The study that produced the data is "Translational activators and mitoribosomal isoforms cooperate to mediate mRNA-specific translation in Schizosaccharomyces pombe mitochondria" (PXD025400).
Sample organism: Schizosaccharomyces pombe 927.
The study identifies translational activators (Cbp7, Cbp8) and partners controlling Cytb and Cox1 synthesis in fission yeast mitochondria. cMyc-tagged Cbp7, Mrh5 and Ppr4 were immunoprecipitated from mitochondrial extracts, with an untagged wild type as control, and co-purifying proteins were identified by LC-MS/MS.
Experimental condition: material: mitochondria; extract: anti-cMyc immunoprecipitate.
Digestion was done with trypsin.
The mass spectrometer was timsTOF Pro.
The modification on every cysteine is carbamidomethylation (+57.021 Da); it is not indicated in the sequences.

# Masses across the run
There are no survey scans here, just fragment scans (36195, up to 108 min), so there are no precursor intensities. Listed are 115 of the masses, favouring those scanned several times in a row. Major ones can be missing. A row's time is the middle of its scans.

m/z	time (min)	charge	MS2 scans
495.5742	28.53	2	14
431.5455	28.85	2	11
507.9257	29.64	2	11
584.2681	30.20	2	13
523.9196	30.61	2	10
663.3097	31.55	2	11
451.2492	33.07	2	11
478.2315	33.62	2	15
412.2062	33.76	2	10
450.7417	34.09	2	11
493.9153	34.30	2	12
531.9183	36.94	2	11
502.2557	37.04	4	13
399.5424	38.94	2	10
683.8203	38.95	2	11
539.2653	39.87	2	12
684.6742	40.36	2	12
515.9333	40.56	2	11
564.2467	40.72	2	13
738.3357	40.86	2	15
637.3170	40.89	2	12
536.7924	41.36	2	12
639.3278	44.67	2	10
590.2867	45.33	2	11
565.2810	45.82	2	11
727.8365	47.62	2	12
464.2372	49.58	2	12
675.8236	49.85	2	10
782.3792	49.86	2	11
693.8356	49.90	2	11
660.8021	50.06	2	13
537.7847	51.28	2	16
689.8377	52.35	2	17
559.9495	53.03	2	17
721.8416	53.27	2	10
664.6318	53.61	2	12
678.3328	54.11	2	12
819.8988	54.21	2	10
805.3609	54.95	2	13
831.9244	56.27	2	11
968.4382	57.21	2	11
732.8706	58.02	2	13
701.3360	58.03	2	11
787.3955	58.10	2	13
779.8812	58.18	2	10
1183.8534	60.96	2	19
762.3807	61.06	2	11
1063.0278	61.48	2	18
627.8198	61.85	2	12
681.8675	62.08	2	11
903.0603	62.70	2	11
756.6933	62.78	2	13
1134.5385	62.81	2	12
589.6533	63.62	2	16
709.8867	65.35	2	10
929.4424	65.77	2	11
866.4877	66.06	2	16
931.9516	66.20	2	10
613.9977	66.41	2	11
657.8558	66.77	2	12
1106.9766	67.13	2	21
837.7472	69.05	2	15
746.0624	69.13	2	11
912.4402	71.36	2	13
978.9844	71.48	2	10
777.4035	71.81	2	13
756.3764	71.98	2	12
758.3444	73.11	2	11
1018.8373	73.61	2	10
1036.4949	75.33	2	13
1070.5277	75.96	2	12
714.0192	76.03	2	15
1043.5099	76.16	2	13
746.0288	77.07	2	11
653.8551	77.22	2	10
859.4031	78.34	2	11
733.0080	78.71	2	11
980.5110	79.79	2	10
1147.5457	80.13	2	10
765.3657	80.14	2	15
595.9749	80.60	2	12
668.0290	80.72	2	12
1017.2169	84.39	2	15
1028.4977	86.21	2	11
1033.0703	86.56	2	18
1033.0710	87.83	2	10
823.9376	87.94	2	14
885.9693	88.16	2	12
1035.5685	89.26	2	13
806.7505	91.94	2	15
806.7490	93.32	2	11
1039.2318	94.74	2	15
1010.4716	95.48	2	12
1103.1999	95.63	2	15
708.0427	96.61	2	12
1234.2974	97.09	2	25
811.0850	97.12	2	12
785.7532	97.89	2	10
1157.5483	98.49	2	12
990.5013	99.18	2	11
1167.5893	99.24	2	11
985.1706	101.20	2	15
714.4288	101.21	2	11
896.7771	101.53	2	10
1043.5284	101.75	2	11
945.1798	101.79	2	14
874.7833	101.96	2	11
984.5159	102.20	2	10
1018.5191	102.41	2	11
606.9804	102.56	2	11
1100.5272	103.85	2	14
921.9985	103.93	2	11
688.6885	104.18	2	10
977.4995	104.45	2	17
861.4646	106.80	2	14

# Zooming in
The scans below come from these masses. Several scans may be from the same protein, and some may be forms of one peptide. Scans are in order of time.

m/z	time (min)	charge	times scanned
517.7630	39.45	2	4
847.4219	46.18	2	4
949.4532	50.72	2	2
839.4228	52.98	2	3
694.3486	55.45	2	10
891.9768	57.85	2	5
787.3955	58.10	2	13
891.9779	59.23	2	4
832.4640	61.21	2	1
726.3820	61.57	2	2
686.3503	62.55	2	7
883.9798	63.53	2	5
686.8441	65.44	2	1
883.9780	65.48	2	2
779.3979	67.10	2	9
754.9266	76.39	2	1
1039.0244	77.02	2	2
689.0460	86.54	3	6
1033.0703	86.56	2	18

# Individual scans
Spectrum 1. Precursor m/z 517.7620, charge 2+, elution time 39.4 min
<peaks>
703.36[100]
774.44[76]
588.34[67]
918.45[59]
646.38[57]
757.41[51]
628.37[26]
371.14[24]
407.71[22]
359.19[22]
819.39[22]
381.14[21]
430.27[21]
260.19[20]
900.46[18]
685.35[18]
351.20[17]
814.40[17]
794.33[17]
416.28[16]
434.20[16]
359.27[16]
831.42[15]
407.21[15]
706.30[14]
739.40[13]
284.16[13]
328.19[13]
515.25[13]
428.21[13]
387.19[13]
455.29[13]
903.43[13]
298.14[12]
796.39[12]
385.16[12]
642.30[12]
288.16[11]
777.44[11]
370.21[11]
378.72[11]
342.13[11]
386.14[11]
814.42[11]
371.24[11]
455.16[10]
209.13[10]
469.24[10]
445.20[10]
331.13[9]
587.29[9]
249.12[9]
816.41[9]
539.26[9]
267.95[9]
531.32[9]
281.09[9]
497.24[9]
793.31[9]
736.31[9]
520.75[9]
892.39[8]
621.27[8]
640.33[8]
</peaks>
Annotated peaks:
260.19 → y2
359.27 → y3
371.14 → b3-H2O
378.72 → y7-H2O++
387.19 → internal ETGV
628.37 → y6-H2O
646.38 → y6
757.41 → y7-NH3
774.44 → y7
First choice: EMQETGVIK
Confidence: almost certain, 99%
Source protein: ATP synthase subunit beta, mitochondrial (atp2, P22068)

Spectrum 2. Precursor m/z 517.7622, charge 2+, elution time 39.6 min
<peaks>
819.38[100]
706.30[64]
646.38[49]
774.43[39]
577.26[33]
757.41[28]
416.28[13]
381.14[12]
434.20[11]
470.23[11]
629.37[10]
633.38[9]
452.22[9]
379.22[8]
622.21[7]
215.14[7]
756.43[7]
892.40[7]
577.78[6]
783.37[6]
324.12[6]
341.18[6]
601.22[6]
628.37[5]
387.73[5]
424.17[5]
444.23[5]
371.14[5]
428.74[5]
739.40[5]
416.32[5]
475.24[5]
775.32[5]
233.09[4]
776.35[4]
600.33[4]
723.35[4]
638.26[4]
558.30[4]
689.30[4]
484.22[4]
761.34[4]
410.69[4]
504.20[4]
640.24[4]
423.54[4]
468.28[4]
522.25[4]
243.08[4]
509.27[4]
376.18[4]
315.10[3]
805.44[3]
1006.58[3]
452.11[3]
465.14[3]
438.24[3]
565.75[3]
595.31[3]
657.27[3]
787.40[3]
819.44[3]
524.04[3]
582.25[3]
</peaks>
Annotated peaks:
233.09 → a2
243.08 → b2-H2O
371.14 → b3-H2O
379.22 → y7-NH3++
444.23 → y8-H2O++
601.22 → b5-H2O
628.37 → y6-H2O
646.38 → y6
756.43 → y7-H2O
757.41 → y7-NH3
774.43 → y7
775.32 → b7
First choice: EMQETGVIK
Confidence: highly likely, 90%
Source protein: ATP synthase subunit beta, mitochondrial (atp2, P22068)

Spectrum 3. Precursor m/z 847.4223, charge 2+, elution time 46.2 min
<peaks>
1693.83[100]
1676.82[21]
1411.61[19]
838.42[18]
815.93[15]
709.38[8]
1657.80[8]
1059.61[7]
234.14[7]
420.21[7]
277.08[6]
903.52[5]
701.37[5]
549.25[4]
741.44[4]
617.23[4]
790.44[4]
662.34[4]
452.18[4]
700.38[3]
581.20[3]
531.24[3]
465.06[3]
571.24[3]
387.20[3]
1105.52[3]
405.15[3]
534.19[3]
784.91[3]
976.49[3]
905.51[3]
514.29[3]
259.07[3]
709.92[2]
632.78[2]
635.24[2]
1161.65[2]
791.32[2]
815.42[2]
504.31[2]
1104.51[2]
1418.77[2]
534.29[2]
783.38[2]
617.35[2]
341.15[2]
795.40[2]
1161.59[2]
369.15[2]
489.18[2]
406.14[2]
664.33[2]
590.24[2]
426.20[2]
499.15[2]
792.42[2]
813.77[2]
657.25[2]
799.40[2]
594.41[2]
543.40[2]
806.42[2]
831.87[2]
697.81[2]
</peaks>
Annotated peaks:
234.14 → y2
277.08 → b2
341.15 → b3-CH4SO
387.20 → y7-NH3++
405.15 → b3
420.21 → y4
531.24 → y5-H2O
534.19 → b4
549.25 → y5
571.24 → b5-CH4SO
617.23 → b5-H2O
635.24 → b5
662.34 → y6
700.38 → y13-H2O++
709.38 → y13++
790.44 → y7
791.32 → b7
815.42 → precursor-CH4SO++
838.42 → precursor-H2O++
903.52 → y8
1059.61 → y10
1693.83 → precursor
First choice: EM[Oxidation]QETGVIKLEGESK
Confidence: almost certain, 99%
Source protein: ATP synthase subunit beta, mitochondrial (atp2, P22068)

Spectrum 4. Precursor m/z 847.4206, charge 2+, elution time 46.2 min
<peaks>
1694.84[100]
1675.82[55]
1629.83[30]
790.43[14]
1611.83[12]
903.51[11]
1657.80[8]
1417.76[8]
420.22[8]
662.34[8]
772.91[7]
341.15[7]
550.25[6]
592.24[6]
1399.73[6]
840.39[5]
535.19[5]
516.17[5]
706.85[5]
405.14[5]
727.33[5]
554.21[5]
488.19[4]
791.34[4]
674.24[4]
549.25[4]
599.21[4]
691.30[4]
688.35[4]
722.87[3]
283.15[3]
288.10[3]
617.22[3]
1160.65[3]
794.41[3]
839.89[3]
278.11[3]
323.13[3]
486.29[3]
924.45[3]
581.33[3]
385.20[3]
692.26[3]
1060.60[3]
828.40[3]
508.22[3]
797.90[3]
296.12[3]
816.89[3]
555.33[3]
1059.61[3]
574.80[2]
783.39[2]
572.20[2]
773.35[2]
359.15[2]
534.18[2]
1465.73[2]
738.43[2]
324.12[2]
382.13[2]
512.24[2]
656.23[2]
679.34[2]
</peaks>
Same precursor as scan 3 and at about the same time. The peaks in common include scan 3's b3, b4, y4, y5, y6, y7, y8 and y10.
Annotated peaks:
341.15 → b3-CH4SO
405.14 → b3
420.22 → y4
516.17 → b4-H2O
534.18 → b4
549.25 → y5
617.22 → b5-H2O
662.34 → y6
674.24 → b6-H2O
692.26 → b6
727.33 → b7-CH4SO
790.43 → y7
903.51 → y8
1059.61 → y10
1160.65 → y11
1399.73 → y13-H2O
1417.76 → y13
First choice: EM[Oxidation]QETGVIKLEGESK
Confidence: almost certain, 99%
Source protein: ATP synthase subunit beta, mitochondrial (atp2, P22068)

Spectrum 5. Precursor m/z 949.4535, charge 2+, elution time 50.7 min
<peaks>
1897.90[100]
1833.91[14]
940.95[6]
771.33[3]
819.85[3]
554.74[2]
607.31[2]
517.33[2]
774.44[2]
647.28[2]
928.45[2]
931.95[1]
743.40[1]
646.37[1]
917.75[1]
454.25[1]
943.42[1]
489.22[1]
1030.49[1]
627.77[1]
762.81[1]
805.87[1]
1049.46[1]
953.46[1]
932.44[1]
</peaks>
Annotated peaks:
489.22 → b8++
517.33 → y5
646.37 → y6
774.44 → y7
819.85 → b14++
940.95 → precursor-NH3++
1897.90 → precursor
First choice: EGNDLYREM[Oxidation]QETGVIK
Confidence: highly likely, 90%
Source protein: ATP synthase subunit beta, mitochondrial (atp2, P22068)

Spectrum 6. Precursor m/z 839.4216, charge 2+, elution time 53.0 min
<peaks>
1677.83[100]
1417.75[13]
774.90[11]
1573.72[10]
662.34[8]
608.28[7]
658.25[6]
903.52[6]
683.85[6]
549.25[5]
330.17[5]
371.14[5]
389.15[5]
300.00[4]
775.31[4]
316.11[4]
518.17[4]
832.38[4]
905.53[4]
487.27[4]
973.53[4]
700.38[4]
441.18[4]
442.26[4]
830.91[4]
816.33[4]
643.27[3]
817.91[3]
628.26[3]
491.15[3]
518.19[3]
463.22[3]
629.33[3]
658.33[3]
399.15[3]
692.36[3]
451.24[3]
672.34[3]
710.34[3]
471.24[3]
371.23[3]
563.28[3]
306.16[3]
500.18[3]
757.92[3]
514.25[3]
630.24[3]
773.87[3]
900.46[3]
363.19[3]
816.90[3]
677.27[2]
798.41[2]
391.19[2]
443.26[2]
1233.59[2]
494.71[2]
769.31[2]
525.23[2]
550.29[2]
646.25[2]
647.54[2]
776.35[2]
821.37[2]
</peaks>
Relative to scan 4, the neutral mass is about 16.00 Da lighter. Recurring here: that scan's y5, y6, y8 and y13. Shifted by that mass: that scan's b3 to 389.15, b4 to 518.19.
Annotated peaks:
363.19 → y3
371.14 → b3-H2O
371.23 → internal KLE
389.15 → b3
443.26 → y8-H2O++
500.18 → b4-H2O
518.19 → b4
549.25 → y5
658.25 → b6-H2O
658.33 → b12++
662.34 → y6
700.38 → y13-H2O++
774.90 → y14++
775.31 → b7
830.91 → precursor-NH3++
903.52 → y8
1417.75 → y13
1677.83 → precursor
First choice: EMQETGVIKLEGESK
Confidence: almost certain, 99%
Source protein: ATP synthase subunit beta, mitochondrial (atp2, P22068)

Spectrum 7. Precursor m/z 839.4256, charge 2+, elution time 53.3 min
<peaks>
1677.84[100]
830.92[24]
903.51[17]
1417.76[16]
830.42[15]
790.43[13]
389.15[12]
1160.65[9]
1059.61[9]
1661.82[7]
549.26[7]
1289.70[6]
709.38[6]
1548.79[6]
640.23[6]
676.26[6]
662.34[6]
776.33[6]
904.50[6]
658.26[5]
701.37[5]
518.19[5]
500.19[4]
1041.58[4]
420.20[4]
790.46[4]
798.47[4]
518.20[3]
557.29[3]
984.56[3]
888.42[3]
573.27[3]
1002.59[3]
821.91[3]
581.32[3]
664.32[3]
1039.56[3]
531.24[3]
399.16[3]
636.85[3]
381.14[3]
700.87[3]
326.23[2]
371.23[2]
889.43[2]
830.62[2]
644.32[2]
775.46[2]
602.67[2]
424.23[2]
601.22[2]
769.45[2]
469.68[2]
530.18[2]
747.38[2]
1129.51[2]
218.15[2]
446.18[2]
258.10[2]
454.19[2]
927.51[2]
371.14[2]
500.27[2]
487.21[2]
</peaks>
The same precursor as scan 6 and at about the same time. Shared peaks include scan 6's b3, b4, y5, y6, y8 and y13.
Annotated peaks:
371.14 → b3-H2O
389.15 → b3
420.20 → y4
500.19 → b4-H2O
518.19 → b4
531.24 → y5-H2O
549.26 → y5
601.22 → b5-H2O
636.85 → y12-NH3++
644.32 → y6-H2O
658.26 → b6-H2O
662.34 → y6
676.26 → b6
700.87 → y13-NH3++
709.38 → y13++
790.43 → y7
830.42 → precursor-H2O++
830.92 → precursor-NH3++
888.42 → b8
903.51 → y8
984.56 → y9-H2O
1002.59 → y9
1041.58 → y10-H2O
1059.61 → y10
1160.65 → y11
1289.70 → y12
1417.76 → y13
1548.79 → y14
1677.84 → precursor
First choice: EMQETGVIKLEGESK
Confidence: almost certain, 99%
Source protein: ATP synthase subunit beta, mitochondrial (atp2, P22068)

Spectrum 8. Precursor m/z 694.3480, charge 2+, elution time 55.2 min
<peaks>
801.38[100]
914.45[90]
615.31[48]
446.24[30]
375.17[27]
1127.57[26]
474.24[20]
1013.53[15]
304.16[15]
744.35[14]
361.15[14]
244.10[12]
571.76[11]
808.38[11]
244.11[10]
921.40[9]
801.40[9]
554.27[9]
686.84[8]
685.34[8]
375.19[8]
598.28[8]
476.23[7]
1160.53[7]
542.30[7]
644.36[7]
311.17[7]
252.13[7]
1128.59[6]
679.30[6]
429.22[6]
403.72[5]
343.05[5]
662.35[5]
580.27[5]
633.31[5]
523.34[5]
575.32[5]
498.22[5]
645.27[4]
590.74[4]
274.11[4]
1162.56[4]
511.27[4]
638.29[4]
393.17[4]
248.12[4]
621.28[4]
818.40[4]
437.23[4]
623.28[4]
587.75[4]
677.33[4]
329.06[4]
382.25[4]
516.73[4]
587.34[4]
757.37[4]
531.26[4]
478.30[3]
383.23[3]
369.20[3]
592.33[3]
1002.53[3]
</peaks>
Annotated peaks:
304.16 → y2
311.17 → b3-CH4SO
361.15 → internal M[Oxidation]NV
375.17 → b3
446.24 → a4
474.24 → b4
598.28 → y5-NH3
615.31 → y5
662.35 → precursor-CH4SO++
685.34 → precursor-H2O++
744.35 → y6
801.38 → y7
914.45 → y8
1013.53 → y9
1127.57 → y10
First choice: IM[Oxidation]NVIGEPVDER
Confidence: almost certain, 99%
Source protein: ATP synthase subunit beta, mitochondrial (atp2, P22068)

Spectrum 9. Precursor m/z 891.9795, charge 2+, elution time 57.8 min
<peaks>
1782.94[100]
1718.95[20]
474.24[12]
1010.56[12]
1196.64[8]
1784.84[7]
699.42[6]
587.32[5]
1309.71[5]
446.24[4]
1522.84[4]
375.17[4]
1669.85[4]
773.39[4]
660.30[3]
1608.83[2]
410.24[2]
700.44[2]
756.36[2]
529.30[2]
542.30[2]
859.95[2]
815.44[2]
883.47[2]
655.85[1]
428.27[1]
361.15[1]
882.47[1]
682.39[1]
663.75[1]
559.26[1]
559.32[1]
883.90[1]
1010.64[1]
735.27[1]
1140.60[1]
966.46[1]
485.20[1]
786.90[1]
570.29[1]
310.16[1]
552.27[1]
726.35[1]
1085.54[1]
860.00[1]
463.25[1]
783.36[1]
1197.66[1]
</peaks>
Against scan 8, this peptide measures about 395.26 Da heavier. Shared peaks include scan 8's b3 and b4. Shifted by that mass: scan 8's y2 to 699.42 (y6 here), y5 to 1010.56 (y9 here), y7 to 1196.64 (y11 here), y8 to 1309.71 (y12 here), y10 to 1522.84 (y14 here).
Annotated peaks:
361.15 → internal M[Oxidation]NV
375.17 → b3
446.24 → a4
474.24 → b4
559.32 → a5
570.29 → b5-NH3
587.32 → b5
682.39 → y6-NH3
699.42 → y6
756.36 → b7-NH3
773.39 → b7
883.47 → precursor-NH3++
1010.56 → y9
1196.64 → y11
1309.71 → y12
1522.84 → y14
1669.85 → y15
1782.94 → precursor
First choice: IM[Oxidation]NVIGEPVDERGPIK
Confidence: highly likely, 90%
Source protein: ATP synthase subunit beta, mitochondrial (atp2, P22068)

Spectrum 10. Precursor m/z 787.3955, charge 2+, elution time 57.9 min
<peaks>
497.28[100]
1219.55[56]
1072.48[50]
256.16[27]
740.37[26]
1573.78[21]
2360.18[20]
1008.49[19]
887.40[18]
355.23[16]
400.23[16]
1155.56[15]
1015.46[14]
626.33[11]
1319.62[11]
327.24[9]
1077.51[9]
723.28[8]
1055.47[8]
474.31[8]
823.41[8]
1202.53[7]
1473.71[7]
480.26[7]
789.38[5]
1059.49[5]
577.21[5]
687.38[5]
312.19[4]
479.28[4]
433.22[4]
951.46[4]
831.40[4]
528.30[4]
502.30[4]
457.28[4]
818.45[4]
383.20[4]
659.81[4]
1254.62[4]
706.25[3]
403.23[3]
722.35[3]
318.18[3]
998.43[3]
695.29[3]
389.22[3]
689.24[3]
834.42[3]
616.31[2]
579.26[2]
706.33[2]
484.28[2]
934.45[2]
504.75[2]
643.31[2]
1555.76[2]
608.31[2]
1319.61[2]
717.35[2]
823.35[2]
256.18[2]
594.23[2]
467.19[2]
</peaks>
Annotated peaks:
256.16 → b3
327.24 → a4
355.23 → b4
383.20 → y4-NH3
400.23 → y4
474.31 → a5
480.26 → y5-NH3
497.28 → y5
502.30 → b5
608.31 → y6-H2O
626.33 → y6
659.81 → y12++
687.38 → b7
722.35 → y7-H2O
740.37 → y7
823.41 → y8-CH4SO
834.42 → b8
887.40 → y8
951.46 → y9-CH4SO
998.43 → y9-NH3
1008.49 → y10-CH4SO
1015.46 → y9
1055.47 → y10-NH3
1059.49 → b10-H2O
1072.48 → y10
1077.51 → b10
1155.56 → y11-CH4SO
1202.53 → y11-NH3
1219.55 → y11
1254.62 → y12-CH4SO
1573.78 → precursor
First choice: AALVFGQM[Oxidation]NEPPGAR
Confidence: almost certain, 99%
Source protein: ATP synthase subunit beta, mitochondrial (atp2, P22068)

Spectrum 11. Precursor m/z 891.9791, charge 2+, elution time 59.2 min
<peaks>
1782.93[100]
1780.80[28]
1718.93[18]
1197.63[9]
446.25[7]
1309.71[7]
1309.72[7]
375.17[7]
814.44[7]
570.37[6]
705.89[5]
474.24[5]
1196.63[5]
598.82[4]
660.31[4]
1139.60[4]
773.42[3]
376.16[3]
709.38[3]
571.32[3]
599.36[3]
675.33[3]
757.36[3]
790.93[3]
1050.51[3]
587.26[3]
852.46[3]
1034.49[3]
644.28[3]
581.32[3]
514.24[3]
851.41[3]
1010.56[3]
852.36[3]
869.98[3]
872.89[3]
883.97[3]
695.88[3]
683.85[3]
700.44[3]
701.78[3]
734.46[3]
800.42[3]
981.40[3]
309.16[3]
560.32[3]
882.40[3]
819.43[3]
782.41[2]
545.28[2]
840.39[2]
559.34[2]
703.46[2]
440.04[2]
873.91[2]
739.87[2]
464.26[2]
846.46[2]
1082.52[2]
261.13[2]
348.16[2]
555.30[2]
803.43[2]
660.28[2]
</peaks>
The same precursor as scan 9. Recurring here: that scan's b3, b4, y9, y11 and y12.
Annotated peaks:
261.13 → b2
375.17 → b3
474.24 → b4
570.37 → y5
598.82 → y11++
695.88 → y13-H2O++
814.44 → y7
1010.56 → y9
1139.60 → y10
1196.63 → y11
1309.71 → y12
1782.93 → precursor
First choice: IM[Oxidation]NVIGEPVDERGPIK
Confidence: almost certain, 99%
Source protein: ATP synthase subunit beta, mitochondrial (atp2, P22068)

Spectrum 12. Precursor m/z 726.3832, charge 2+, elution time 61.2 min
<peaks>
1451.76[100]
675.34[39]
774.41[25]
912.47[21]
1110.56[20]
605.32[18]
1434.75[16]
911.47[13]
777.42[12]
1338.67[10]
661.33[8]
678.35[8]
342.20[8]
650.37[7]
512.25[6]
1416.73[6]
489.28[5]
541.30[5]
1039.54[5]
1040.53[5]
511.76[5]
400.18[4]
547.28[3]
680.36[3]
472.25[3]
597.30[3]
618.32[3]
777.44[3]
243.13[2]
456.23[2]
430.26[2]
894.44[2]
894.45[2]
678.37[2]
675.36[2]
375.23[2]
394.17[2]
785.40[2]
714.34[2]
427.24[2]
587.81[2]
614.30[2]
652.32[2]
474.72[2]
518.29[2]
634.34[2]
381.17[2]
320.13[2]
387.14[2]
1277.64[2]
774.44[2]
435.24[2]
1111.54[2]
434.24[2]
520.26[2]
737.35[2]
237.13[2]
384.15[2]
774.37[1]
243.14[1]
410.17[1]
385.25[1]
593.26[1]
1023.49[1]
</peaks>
Annotated peaks:
237.13 → internal HV
243.13 → b2
342.20 → b3
375.23 → y3
400.18 → internal VGEN
456.23 → y8++
472.25 → y4-NH3
489.28 → y4
511.76 → y9-NH3++
520.26 → y9++
541.30 → b5
547.28 → y10-NH3++
605.32 → y11++
618.32 → y5
661.33 → b6-NH3
675.34 → y6
678.35 → b6
774.41 → y7
777.42 → b7
894.44 → y8-NH3
911.47 → y8
1039.54 → y9
1040.53 → y9 iso1
1110.56 → y10
1277.64 → b12
1338.67 → y12
1451.76 → precursor
First choice: LEVAQHVGENTVR
Confidence: almost certain, 99%
Source protein: ATP synthase subunit beta, mitochondrial (atp2, P22068)

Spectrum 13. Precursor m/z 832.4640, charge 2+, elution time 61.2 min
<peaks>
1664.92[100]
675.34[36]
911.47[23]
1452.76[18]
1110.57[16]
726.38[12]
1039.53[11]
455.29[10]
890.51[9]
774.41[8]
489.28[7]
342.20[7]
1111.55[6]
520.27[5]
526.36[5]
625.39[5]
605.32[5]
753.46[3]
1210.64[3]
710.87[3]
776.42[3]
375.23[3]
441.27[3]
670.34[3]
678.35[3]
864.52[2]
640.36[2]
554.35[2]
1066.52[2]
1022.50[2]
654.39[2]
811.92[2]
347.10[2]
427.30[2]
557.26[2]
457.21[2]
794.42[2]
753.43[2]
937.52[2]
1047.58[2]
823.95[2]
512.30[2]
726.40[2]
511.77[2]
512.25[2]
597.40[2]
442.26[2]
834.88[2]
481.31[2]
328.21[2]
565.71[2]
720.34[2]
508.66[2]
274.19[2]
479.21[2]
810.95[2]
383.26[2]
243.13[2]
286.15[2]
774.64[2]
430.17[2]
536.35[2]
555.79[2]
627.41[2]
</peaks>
Against scan 12, this peptide measures about 212.16 Da heavier. The peaks in common include scan 12's y4, y6, y7, y8, y9, y9++, y10 and y11++. Moved by the same mass: that scan's b2 to 455.29 (b4 here), b5 to 753.46 (b7 here), b6 to 890.51 (b8 here).
Annotated peaks:
243.13 → internal LE
274.19 → y2
342.20 → internal VLE
375.23 → y3
455.29 → b4
489.28 → y4
520.27 → y9++
555.79 → y10++
597.40 → a6
605.32 → y11++
625.39 → b6
675.34 → y6
726.38 → y13++
753.46 → b7
774.41 → y7
823.95 → precursor-NH3++
890.51 → b8
911.47 → y8
1022.50 → y9-NH3
1039.53 → y9
1110.57 → y10
First choice: LVLEVAQHVGENTVR
Confidence: almost certain, 99%
Source protein: ATP synthase subunit beta, mitochondrial (atp2, P22068)

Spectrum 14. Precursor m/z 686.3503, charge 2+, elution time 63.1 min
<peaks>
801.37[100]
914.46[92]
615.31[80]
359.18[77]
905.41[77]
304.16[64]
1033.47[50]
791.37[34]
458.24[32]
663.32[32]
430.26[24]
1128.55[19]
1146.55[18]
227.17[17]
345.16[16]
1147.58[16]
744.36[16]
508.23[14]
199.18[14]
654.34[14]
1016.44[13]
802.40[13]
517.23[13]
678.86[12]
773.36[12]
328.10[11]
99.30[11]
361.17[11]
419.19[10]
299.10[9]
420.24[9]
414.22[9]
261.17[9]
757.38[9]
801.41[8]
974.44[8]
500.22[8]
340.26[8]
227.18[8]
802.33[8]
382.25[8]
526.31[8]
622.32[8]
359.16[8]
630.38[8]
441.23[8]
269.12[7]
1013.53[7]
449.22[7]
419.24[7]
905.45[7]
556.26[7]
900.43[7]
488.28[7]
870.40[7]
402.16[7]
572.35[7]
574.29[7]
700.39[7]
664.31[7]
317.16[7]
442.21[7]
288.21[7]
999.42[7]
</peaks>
Compared with scan 8, the neutral mass is about 16.00 Da lighter. Shared peaks include scan 8's y2, y5, y6, y7, y8 and y9. Shifted by that mass: scan 8's b3 to 359.18, b4 to 458.24.
Annotated peaks:
304.16 → y2
345.16 → internal MNV
359.18 → b3
402.16 → y3-NH3
419.19 → y3
449.22 → y8-NH3++
458.24 → b4
615.31 → y5
744.36 → y6
757.38 → b7
801.37 → y7
914.46 → y8
1013.53 → y9
First choice: IMNVIGEPVDER
Confidence: almost certain, 99%
Source protein: ATP synthase subunit beta, mitochondrial (atp2, P22068)
Probably mixed in: LLIQNQDEMIR, charge 2, m/z 686.86; its peaks: b3 340.26, y3 419.24, y6 791.37, y7 905.41, y8 1033.47, y9 1146.55

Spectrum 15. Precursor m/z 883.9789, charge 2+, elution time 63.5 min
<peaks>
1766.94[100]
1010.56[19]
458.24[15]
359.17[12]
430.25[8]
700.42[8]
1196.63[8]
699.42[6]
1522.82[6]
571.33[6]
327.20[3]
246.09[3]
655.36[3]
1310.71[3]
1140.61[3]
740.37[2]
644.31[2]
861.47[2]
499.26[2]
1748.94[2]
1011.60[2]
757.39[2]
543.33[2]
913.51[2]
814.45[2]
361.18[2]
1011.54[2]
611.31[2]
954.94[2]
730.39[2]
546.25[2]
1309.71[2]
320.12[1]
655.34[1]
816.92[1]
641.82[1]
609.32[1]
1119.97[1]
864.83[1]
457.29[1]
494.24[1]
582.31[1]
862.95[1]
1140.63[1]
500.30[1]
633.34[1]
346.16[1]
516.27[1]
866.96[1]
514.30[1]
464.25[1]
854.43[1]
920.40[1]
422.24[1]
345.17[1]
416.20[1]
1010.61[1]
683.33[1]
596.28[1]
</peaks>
Relative to scan 11, the neutral mass is about 16.00 Da lighter. The peaks in common include scan 11's y7, y9, y11 and y12. Moved by the same mass: that scan's b3 to 359.17, b4 to 458.24.
Annotated peaks:
359.17 → b3
430.25 → a4
458.24 → b4
543.33 → a5
571.33 → b5
611.31 → b6-NH3
655.36 → y12++
699.42 → y6
740.37 → b7-NH3
757.39 → b7
814.45 → y7
854.43 → b8
913.51 → y8
1010.56 → y9
1196.63 → y11
1309.71 → y12
1522.82 → y14
1766.94 → precursor
First choice: IMNVIGEPVDERGPIK
Confidence: almost certain, 99%
Source protein: ATP synthase subunit beta, mitochondrial (atp2, P22068)

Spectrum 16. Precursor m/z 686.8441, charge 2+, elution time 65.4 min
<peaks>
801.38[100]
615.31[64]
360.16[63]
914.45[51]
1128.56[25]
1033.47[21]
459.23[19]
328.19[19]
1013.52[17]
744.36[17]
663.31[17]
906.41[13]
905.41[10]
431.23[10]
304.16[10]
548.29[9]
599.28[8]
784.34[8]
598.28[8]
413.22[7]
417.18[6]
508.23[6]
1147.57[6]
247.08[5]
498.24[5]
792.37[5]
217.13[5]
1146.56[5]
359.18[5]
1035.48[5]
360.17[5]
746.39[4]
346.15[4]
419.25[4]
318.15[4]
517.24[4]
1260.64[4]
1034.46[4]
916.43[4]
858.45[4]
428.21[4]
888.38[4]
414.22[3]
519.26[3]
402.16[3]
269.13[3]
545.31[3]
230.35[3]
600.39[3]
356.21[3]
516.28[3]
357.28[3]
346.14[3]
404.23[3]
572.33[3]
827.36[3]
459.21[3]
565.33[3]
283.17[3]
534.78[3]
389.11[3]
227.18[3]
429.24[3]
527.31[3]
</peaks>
Against scan 14, the neutral mass is about 0.99 Da heavier. Recurring here: scan 14's y2, y5, y6, y7, y8 and y9. Moved by the same mass: scan 14's b3 to 360.16, b4 to 459.23.
Annotated peaks:
217.13 → a2
304.16 → y2
328.19 → internal N[Deamidated]VI
360.16 → b3
402.16 → y3-NH3
459.23 → b4
598.28 → y5-NH3
615.31 → y5
744.36 → y6
784.34 → y7-NH3
801.38 → y7
914.45 → y8
1013.52 → y9
1128.56 → y10
First choice: IMN[Deamidated]VIGEPVDER
Confidence: almost certain, 99%
Source protein: ATP synthase subunit beta, mitochondrial (atp2, P22068)

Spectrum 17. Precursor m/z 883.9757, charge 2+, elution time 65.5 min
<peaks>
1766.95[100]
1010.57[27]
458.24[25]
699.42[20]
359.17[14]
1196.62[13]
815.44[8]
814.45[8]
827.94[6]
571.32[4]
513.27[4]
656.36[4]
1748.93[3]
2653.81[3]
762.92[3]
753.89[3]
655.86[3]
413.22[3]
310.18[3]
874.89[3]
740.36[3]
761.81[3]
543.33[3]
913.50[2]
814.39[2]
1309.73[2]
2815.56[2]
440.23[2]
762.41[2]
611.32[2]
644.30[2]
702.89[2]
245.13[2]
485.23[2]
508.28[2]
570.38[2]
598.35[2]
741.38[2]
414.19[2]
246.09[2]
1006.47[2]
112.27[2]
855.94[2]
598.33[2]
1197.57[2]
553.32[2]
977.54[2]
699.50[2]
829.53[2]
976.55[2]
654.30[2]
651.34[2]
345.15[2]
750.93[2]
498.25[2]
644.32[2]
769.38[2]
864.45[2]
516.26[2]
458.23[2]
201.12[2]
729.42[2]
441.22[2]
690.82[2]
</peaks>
The same precursor as scan 15, but 2 min later. Recurring here: scan 15's b4, b5, y6, y7, y8, y9, y11 and y12.
Annotated peaks:
245.13 → b2
359.17 → b3
440.23 → b4-H2O
441.22 → b4-NH3
458.24 → b4
543.33 → a5
553.32 → b5-H2O
570.38 → y5
571.32 → b5
611.32 → b6-NH3
699.42 → y6
740.36 → b7-NH3
814.45 → y7
815.44 → y7 iso1
913.50 → y8
1010.57 → y9
1196.62 → y11
1197.57 → b11
1309.73 → y12
1766.95 → precursor
First choice: IMNVIGEPVDERGPIK
Confidence: almost certain, 99%
Source protein: ATP synthase subunit beta, mitochondrial (atp2, P22068)

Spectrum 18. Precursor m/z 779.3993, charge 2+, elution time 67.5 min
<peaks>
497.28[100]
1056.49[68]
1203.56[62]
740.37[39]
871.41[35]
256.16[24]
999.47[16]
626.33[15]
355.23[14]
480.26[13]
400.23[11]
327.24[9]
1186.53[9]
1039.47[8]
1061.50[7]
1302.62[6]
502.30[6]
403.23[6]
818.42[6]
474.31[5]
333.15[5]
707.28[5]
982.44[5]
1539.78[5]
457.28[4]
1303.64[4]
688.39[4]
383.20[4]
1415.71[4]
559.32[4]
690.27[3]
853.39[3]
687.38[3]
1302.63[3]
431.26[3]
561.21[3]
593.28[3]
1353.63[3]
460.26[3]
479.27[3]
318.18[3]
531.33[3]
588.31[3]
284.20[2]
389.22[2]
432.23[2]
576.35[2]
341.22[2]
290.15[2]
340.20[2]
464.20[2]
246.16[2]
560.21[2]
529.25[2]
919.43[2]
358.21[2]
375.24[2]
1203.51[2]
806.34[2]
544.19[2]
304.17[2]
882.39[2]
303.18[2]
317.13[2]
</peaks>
Relative to scan 10, the neutral mass is about 15.99 Da lighter. Recurring here: that scan's b3, b4, b5, b7, y4, y5, y6 and y7. Shifted by that mass: that scan's b8 to 818.42, b10 to 1061.50, y8 to 871.41, y9 to 999.47, y10 to 1056.49.
Annotated peaks:
246.16 → y2
256.16 → b3
284.20 → internal ALV
303.18 → y3
304.17 → internal VFG
317.13 → internal GQM
327.24 → a4
333.15 → internal FGQ
355.23 → b4
383.20 → y4-NH3
400.23 → y4
432.23 → internal VFGQ
464.20 → internal FGQM
474.31 → a5
480.26 → y5-NH3
497.28 → y5
502.30 → b5
531.33 → a6
559.32 → b6
593.28 → y11-H2O++
626.33 → y6
687.38 → b7
740.37 → y7
818.42 → b8
853.39 → y8-H2O
871.41 → y8
982.44 → y9-NH3
999.47 → y9
1039.47 → y10-NH3
1056.49 → y10
1061.50 → b10
1186.53 → y11-NH3
1203.56 → y11
1302.62 → y12
1415.71 → y13
First choice: AALVFGQMNEPPGAR
Confidence: almost certain, 99%
Source protein: ATP synthase subunit beta, mitochondrial (atp2, P22068)

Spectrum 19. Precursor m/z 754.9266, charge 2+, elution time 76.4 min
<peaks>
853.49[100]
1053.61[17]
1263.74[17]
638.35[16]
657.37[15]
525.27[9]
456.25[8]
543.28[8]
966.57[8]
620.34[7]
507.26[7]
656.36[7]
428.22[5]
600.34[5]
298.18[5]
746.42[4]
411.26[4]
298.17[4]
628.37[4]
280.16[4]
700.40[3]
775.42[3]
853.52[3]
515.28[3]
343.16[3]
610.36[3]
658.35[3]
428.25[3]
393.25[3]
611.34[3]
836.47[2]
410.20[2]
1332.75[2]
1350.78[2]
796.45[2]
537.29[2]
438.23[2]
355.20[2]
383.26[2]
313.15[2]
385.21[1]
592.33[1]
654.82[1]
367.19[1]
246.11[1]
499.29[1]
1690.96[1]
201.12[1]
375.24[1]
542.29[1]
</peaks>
Annotated peaks:
201.12 → internal IS
246.11 → b3
343.16 → b4
355.20 → internal GSPI
385.21 → internal SPIS
411.26 → internal PISI
428.25 → a5
438.23 → b5-H2O
456.25 → b5
515.28 → a6
525.27 → b6-H2O
543.28 → b6
600.34 → y6
628.37 → a7
638.35 → b7-H2O
656.36 → b7
657.37 → y7
746.42 → precursor-NH3++
836.47 → y9-NH3
853.49 → y9
966.57 → y10
1053.61 → y11
1263.74 → y13
1332.75 → y14-H2O
1350.78 → y14
First choice: TGSPISIPVGPGTLGR
Confidence: almost certain, 99%
Source protein: ATP synthase subunit beta, mitochondrial (atp2, P22068)

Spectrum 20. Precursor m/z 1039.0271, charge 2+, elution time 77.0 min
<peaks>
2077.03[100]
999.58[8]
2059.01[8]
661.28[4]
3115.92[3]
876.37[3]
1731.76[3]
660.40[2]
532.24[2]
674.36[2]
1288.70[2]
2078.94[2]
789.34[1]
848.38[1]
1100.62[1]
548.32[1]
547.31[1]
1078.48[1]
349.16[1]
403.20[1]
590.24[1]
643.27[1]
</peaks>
Annotated peaks:
403.20 → b4
532.24 → b5
547.31 → y5
643.27 → b6-H2O
660.40 → y6
661.28 → b6
789.34 → b7
848.38 → a8
876.37 → b8
999.58 → y9
1078.48 → b10
1100.62 → y10
1288.70 → y12
2077.03 → precursor
First choice: APSFEEQSTTPEILETGIK
Confidence: almost certain, 99%
Source protein: ATP synthase subunit beta, mitochondrial (atp2, P22068)

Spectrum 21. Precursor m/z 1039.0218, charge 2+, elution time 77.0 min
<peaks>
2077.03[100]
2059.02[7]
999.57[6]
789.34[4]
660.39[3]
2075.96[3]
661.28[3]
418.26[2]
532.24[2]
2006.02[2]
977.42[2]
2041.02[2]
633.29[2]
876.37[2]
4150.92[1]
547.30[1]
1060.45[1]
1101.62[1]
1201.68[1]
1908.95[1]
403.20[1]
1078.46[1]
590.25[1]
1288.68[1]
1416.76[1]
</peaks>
The same precursor as scan 20 and at about the same time. The peaks in common include scan 20's b6, b7, b8, b10, y5, y6, y9 and y12.
Annotated peaks:
403.20 → b4
418.26 → y4
532.24 → b5
547.30 → y5
590.25 → internal PSFEE
633.29 → a6
660.39 → y6
661.28 → b6
789.34 → b7
876.37 → b8
977.42 → b9
999.57 → y9
1060.45 → b10-H2O
1078.46 → b10
1201.68 → y11
1288.68 → y12
1416.76 → y13
1908.95 → y17
2006.02 → y18
2077.03 → precursor
First choice: APSFEEQSTTPEILETGIK
Confidence: almost certain, 99%
Source protein: ATP synthase subunit beta, mitochondrial (atp2, P22068)

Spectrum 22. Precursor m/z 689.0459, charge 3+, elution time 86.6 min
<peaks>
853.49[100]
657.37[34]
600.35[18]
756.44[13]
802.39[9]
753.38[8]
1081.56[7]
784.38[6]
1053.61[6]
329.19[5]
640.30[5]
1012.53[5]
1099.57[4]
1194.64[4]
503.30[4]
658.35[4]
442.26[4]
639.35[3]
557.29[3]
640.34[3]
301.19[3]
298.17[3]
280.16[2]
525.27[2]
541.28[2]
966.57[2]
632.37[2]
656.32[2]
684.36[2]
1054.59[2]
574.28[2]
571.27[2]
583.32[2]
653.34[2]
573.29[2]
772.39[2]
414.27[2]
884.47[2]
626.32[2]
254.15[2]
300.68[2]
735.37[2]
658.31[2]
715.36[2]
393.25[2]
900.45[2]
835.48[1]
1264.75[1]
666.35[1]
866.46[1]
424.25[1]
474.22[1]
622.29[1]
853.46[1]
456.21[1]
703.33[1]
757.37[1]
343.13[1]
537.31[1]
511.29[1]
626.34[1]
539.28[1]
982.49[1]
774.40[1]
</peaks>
Relative to scan 19, this peptide measures about 556.28 Da heavier. Shared peaks include that scan's y6, y7, y9, y10 and y11. Shifted by that mass: that scan's b3 to 802.39 (b9 here), b5 to 1012.53 (b11 here), b6 to 1099.57 (b12 here).
Annotated peaks:
254.15 → internal PVG
300.68 → y6++
301.19 → a4
329.19 → b4
414.27 → a5
424.25 → b5-H2O
442.26 → b5
503.30 → y5
539.28 → b6-H2O
557.29 → b6
583.32 → y6-NH3
600.35 → y6
632.37 → y13++
639.35 → y7-H2O
640.34 → b7-H2O
657.37 → y7
658.35 → b7
715.36 → b8
756.44 → y8
774.40 → a9
784.38 → b9-H2O
802.39 → b9
835.48 → y9-H2O
853.49 → y9
966.57 → y10
1012.53 → b11
1053.61 → y11
1081.56 → b12-H2O
1099.57 → b12
1194.64 → b13-H2O
First choice: GTAVIDTGSPISIPVGPGTLGR
Confidence: almost certain, 99%
Source protein: ATP synthase subunit beta, mitochondrial (atp2, P22068)

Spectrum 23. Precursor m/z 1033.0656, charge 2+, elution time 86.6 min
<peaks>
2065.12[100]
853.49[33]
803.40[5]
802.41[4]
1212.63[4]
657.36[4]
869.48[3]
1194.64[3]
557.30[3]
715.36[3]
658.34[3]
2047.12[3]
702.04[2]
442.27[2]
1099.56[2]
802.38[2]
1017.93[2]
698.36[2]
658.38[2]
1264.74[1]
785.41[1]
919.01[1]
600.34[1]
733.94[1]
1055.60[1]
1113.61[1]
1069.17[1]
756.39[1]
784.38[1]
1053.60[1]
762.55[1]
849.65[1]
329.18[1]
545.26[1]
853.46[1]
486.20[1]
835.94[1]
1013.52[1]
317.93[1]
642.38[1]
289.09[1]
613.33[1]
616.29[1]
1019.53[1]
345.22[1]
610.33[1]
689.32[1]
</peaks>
The same neutral mass as scan 22, at another charge and at about the same time. Recurring here: scan 22's b7, b8, b9, b12, y6, y7, y9 and y11.
Annotated peaks:
329.18 → b4
345.22 → y3
442.27 → b5
557.30 → b6
600.34 → y6
657.36 → y7
658.34 → b7
715.36 → b8
784.38 → b9-H2O
802.38 → b9
853.49 → y9
1053.60 → y11
1099.56 → b12
1194.64 → b13-H2O
1212.63 → b13
2065.12 → precursor
First choice: GTAVIDTGSPISIPVGPGTLGR
Confidence: almost certain, 99%
Source protein: ATP synthase subunit beta, mitochondrial (atp2, P22068)

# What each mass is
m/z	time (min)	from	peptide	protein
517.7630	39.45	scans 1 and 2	EMQETGVIK	atp2
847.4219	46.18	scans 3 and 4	EM[Oxidation]QETGVIKLEGESK	atp2
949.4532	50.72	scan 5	EGNDLYREM[Oxidation]QETGVIK	atp2
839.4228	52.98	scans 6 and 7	EMQETGVIKLEGESK	atp2
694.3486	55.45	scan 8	IM[Oxidation]NVIGEPVDER	atp2
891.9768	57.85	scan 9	IM[Oxidation]NVIGEPVDERGPIK	atp2
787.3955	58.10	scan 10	AALVFGQM[Oxidation]NEPPGAR	atp2
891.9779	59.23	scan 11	IM[Oxidation]NVIGEPVDERGPIK	atp2
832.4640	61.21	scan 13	LVLEVAQHVGENTVR	atp2
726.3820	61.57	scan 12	LEVAQHVGENTVR	atp2
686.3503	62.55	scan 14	IMNVIGEPVDER	atp2
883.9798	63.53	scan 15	IMNVIGEPVDERGPIK	atp2
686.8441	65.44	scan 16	IMN[Deamidated]VIGEPVDER	atp2
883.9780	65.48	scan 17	IMNVIGEPVDERGPIK	atp2
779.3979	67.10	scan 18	AALVFGQMNEPPGAR	atp2
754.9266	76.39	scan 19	TGSPISIPVGPGTLGR	atp2
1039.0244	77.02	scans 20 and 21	APSFEEQSTTPEILETGIK	atp2
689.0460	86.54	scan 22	GTAVIDTGSPISIPVGPGTLGR	atp2
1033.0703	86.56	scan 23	GTAVIDTGSPISIPVGPGTLGR	atp2

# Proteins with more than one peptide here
- Scans 1, 2, 3, 4, 5, 6, 7, 8, 9, 10, 11, 12, 13, 14, 15, 16, 17, 18, 19, 20, 21, 22 and 23: 11 peptides of ATP synthase subunit beta, mitochondrial (atp2, P22068). These scans cover residues 92-106, 119-156, 167-185 and 239-275 of its 525 residues.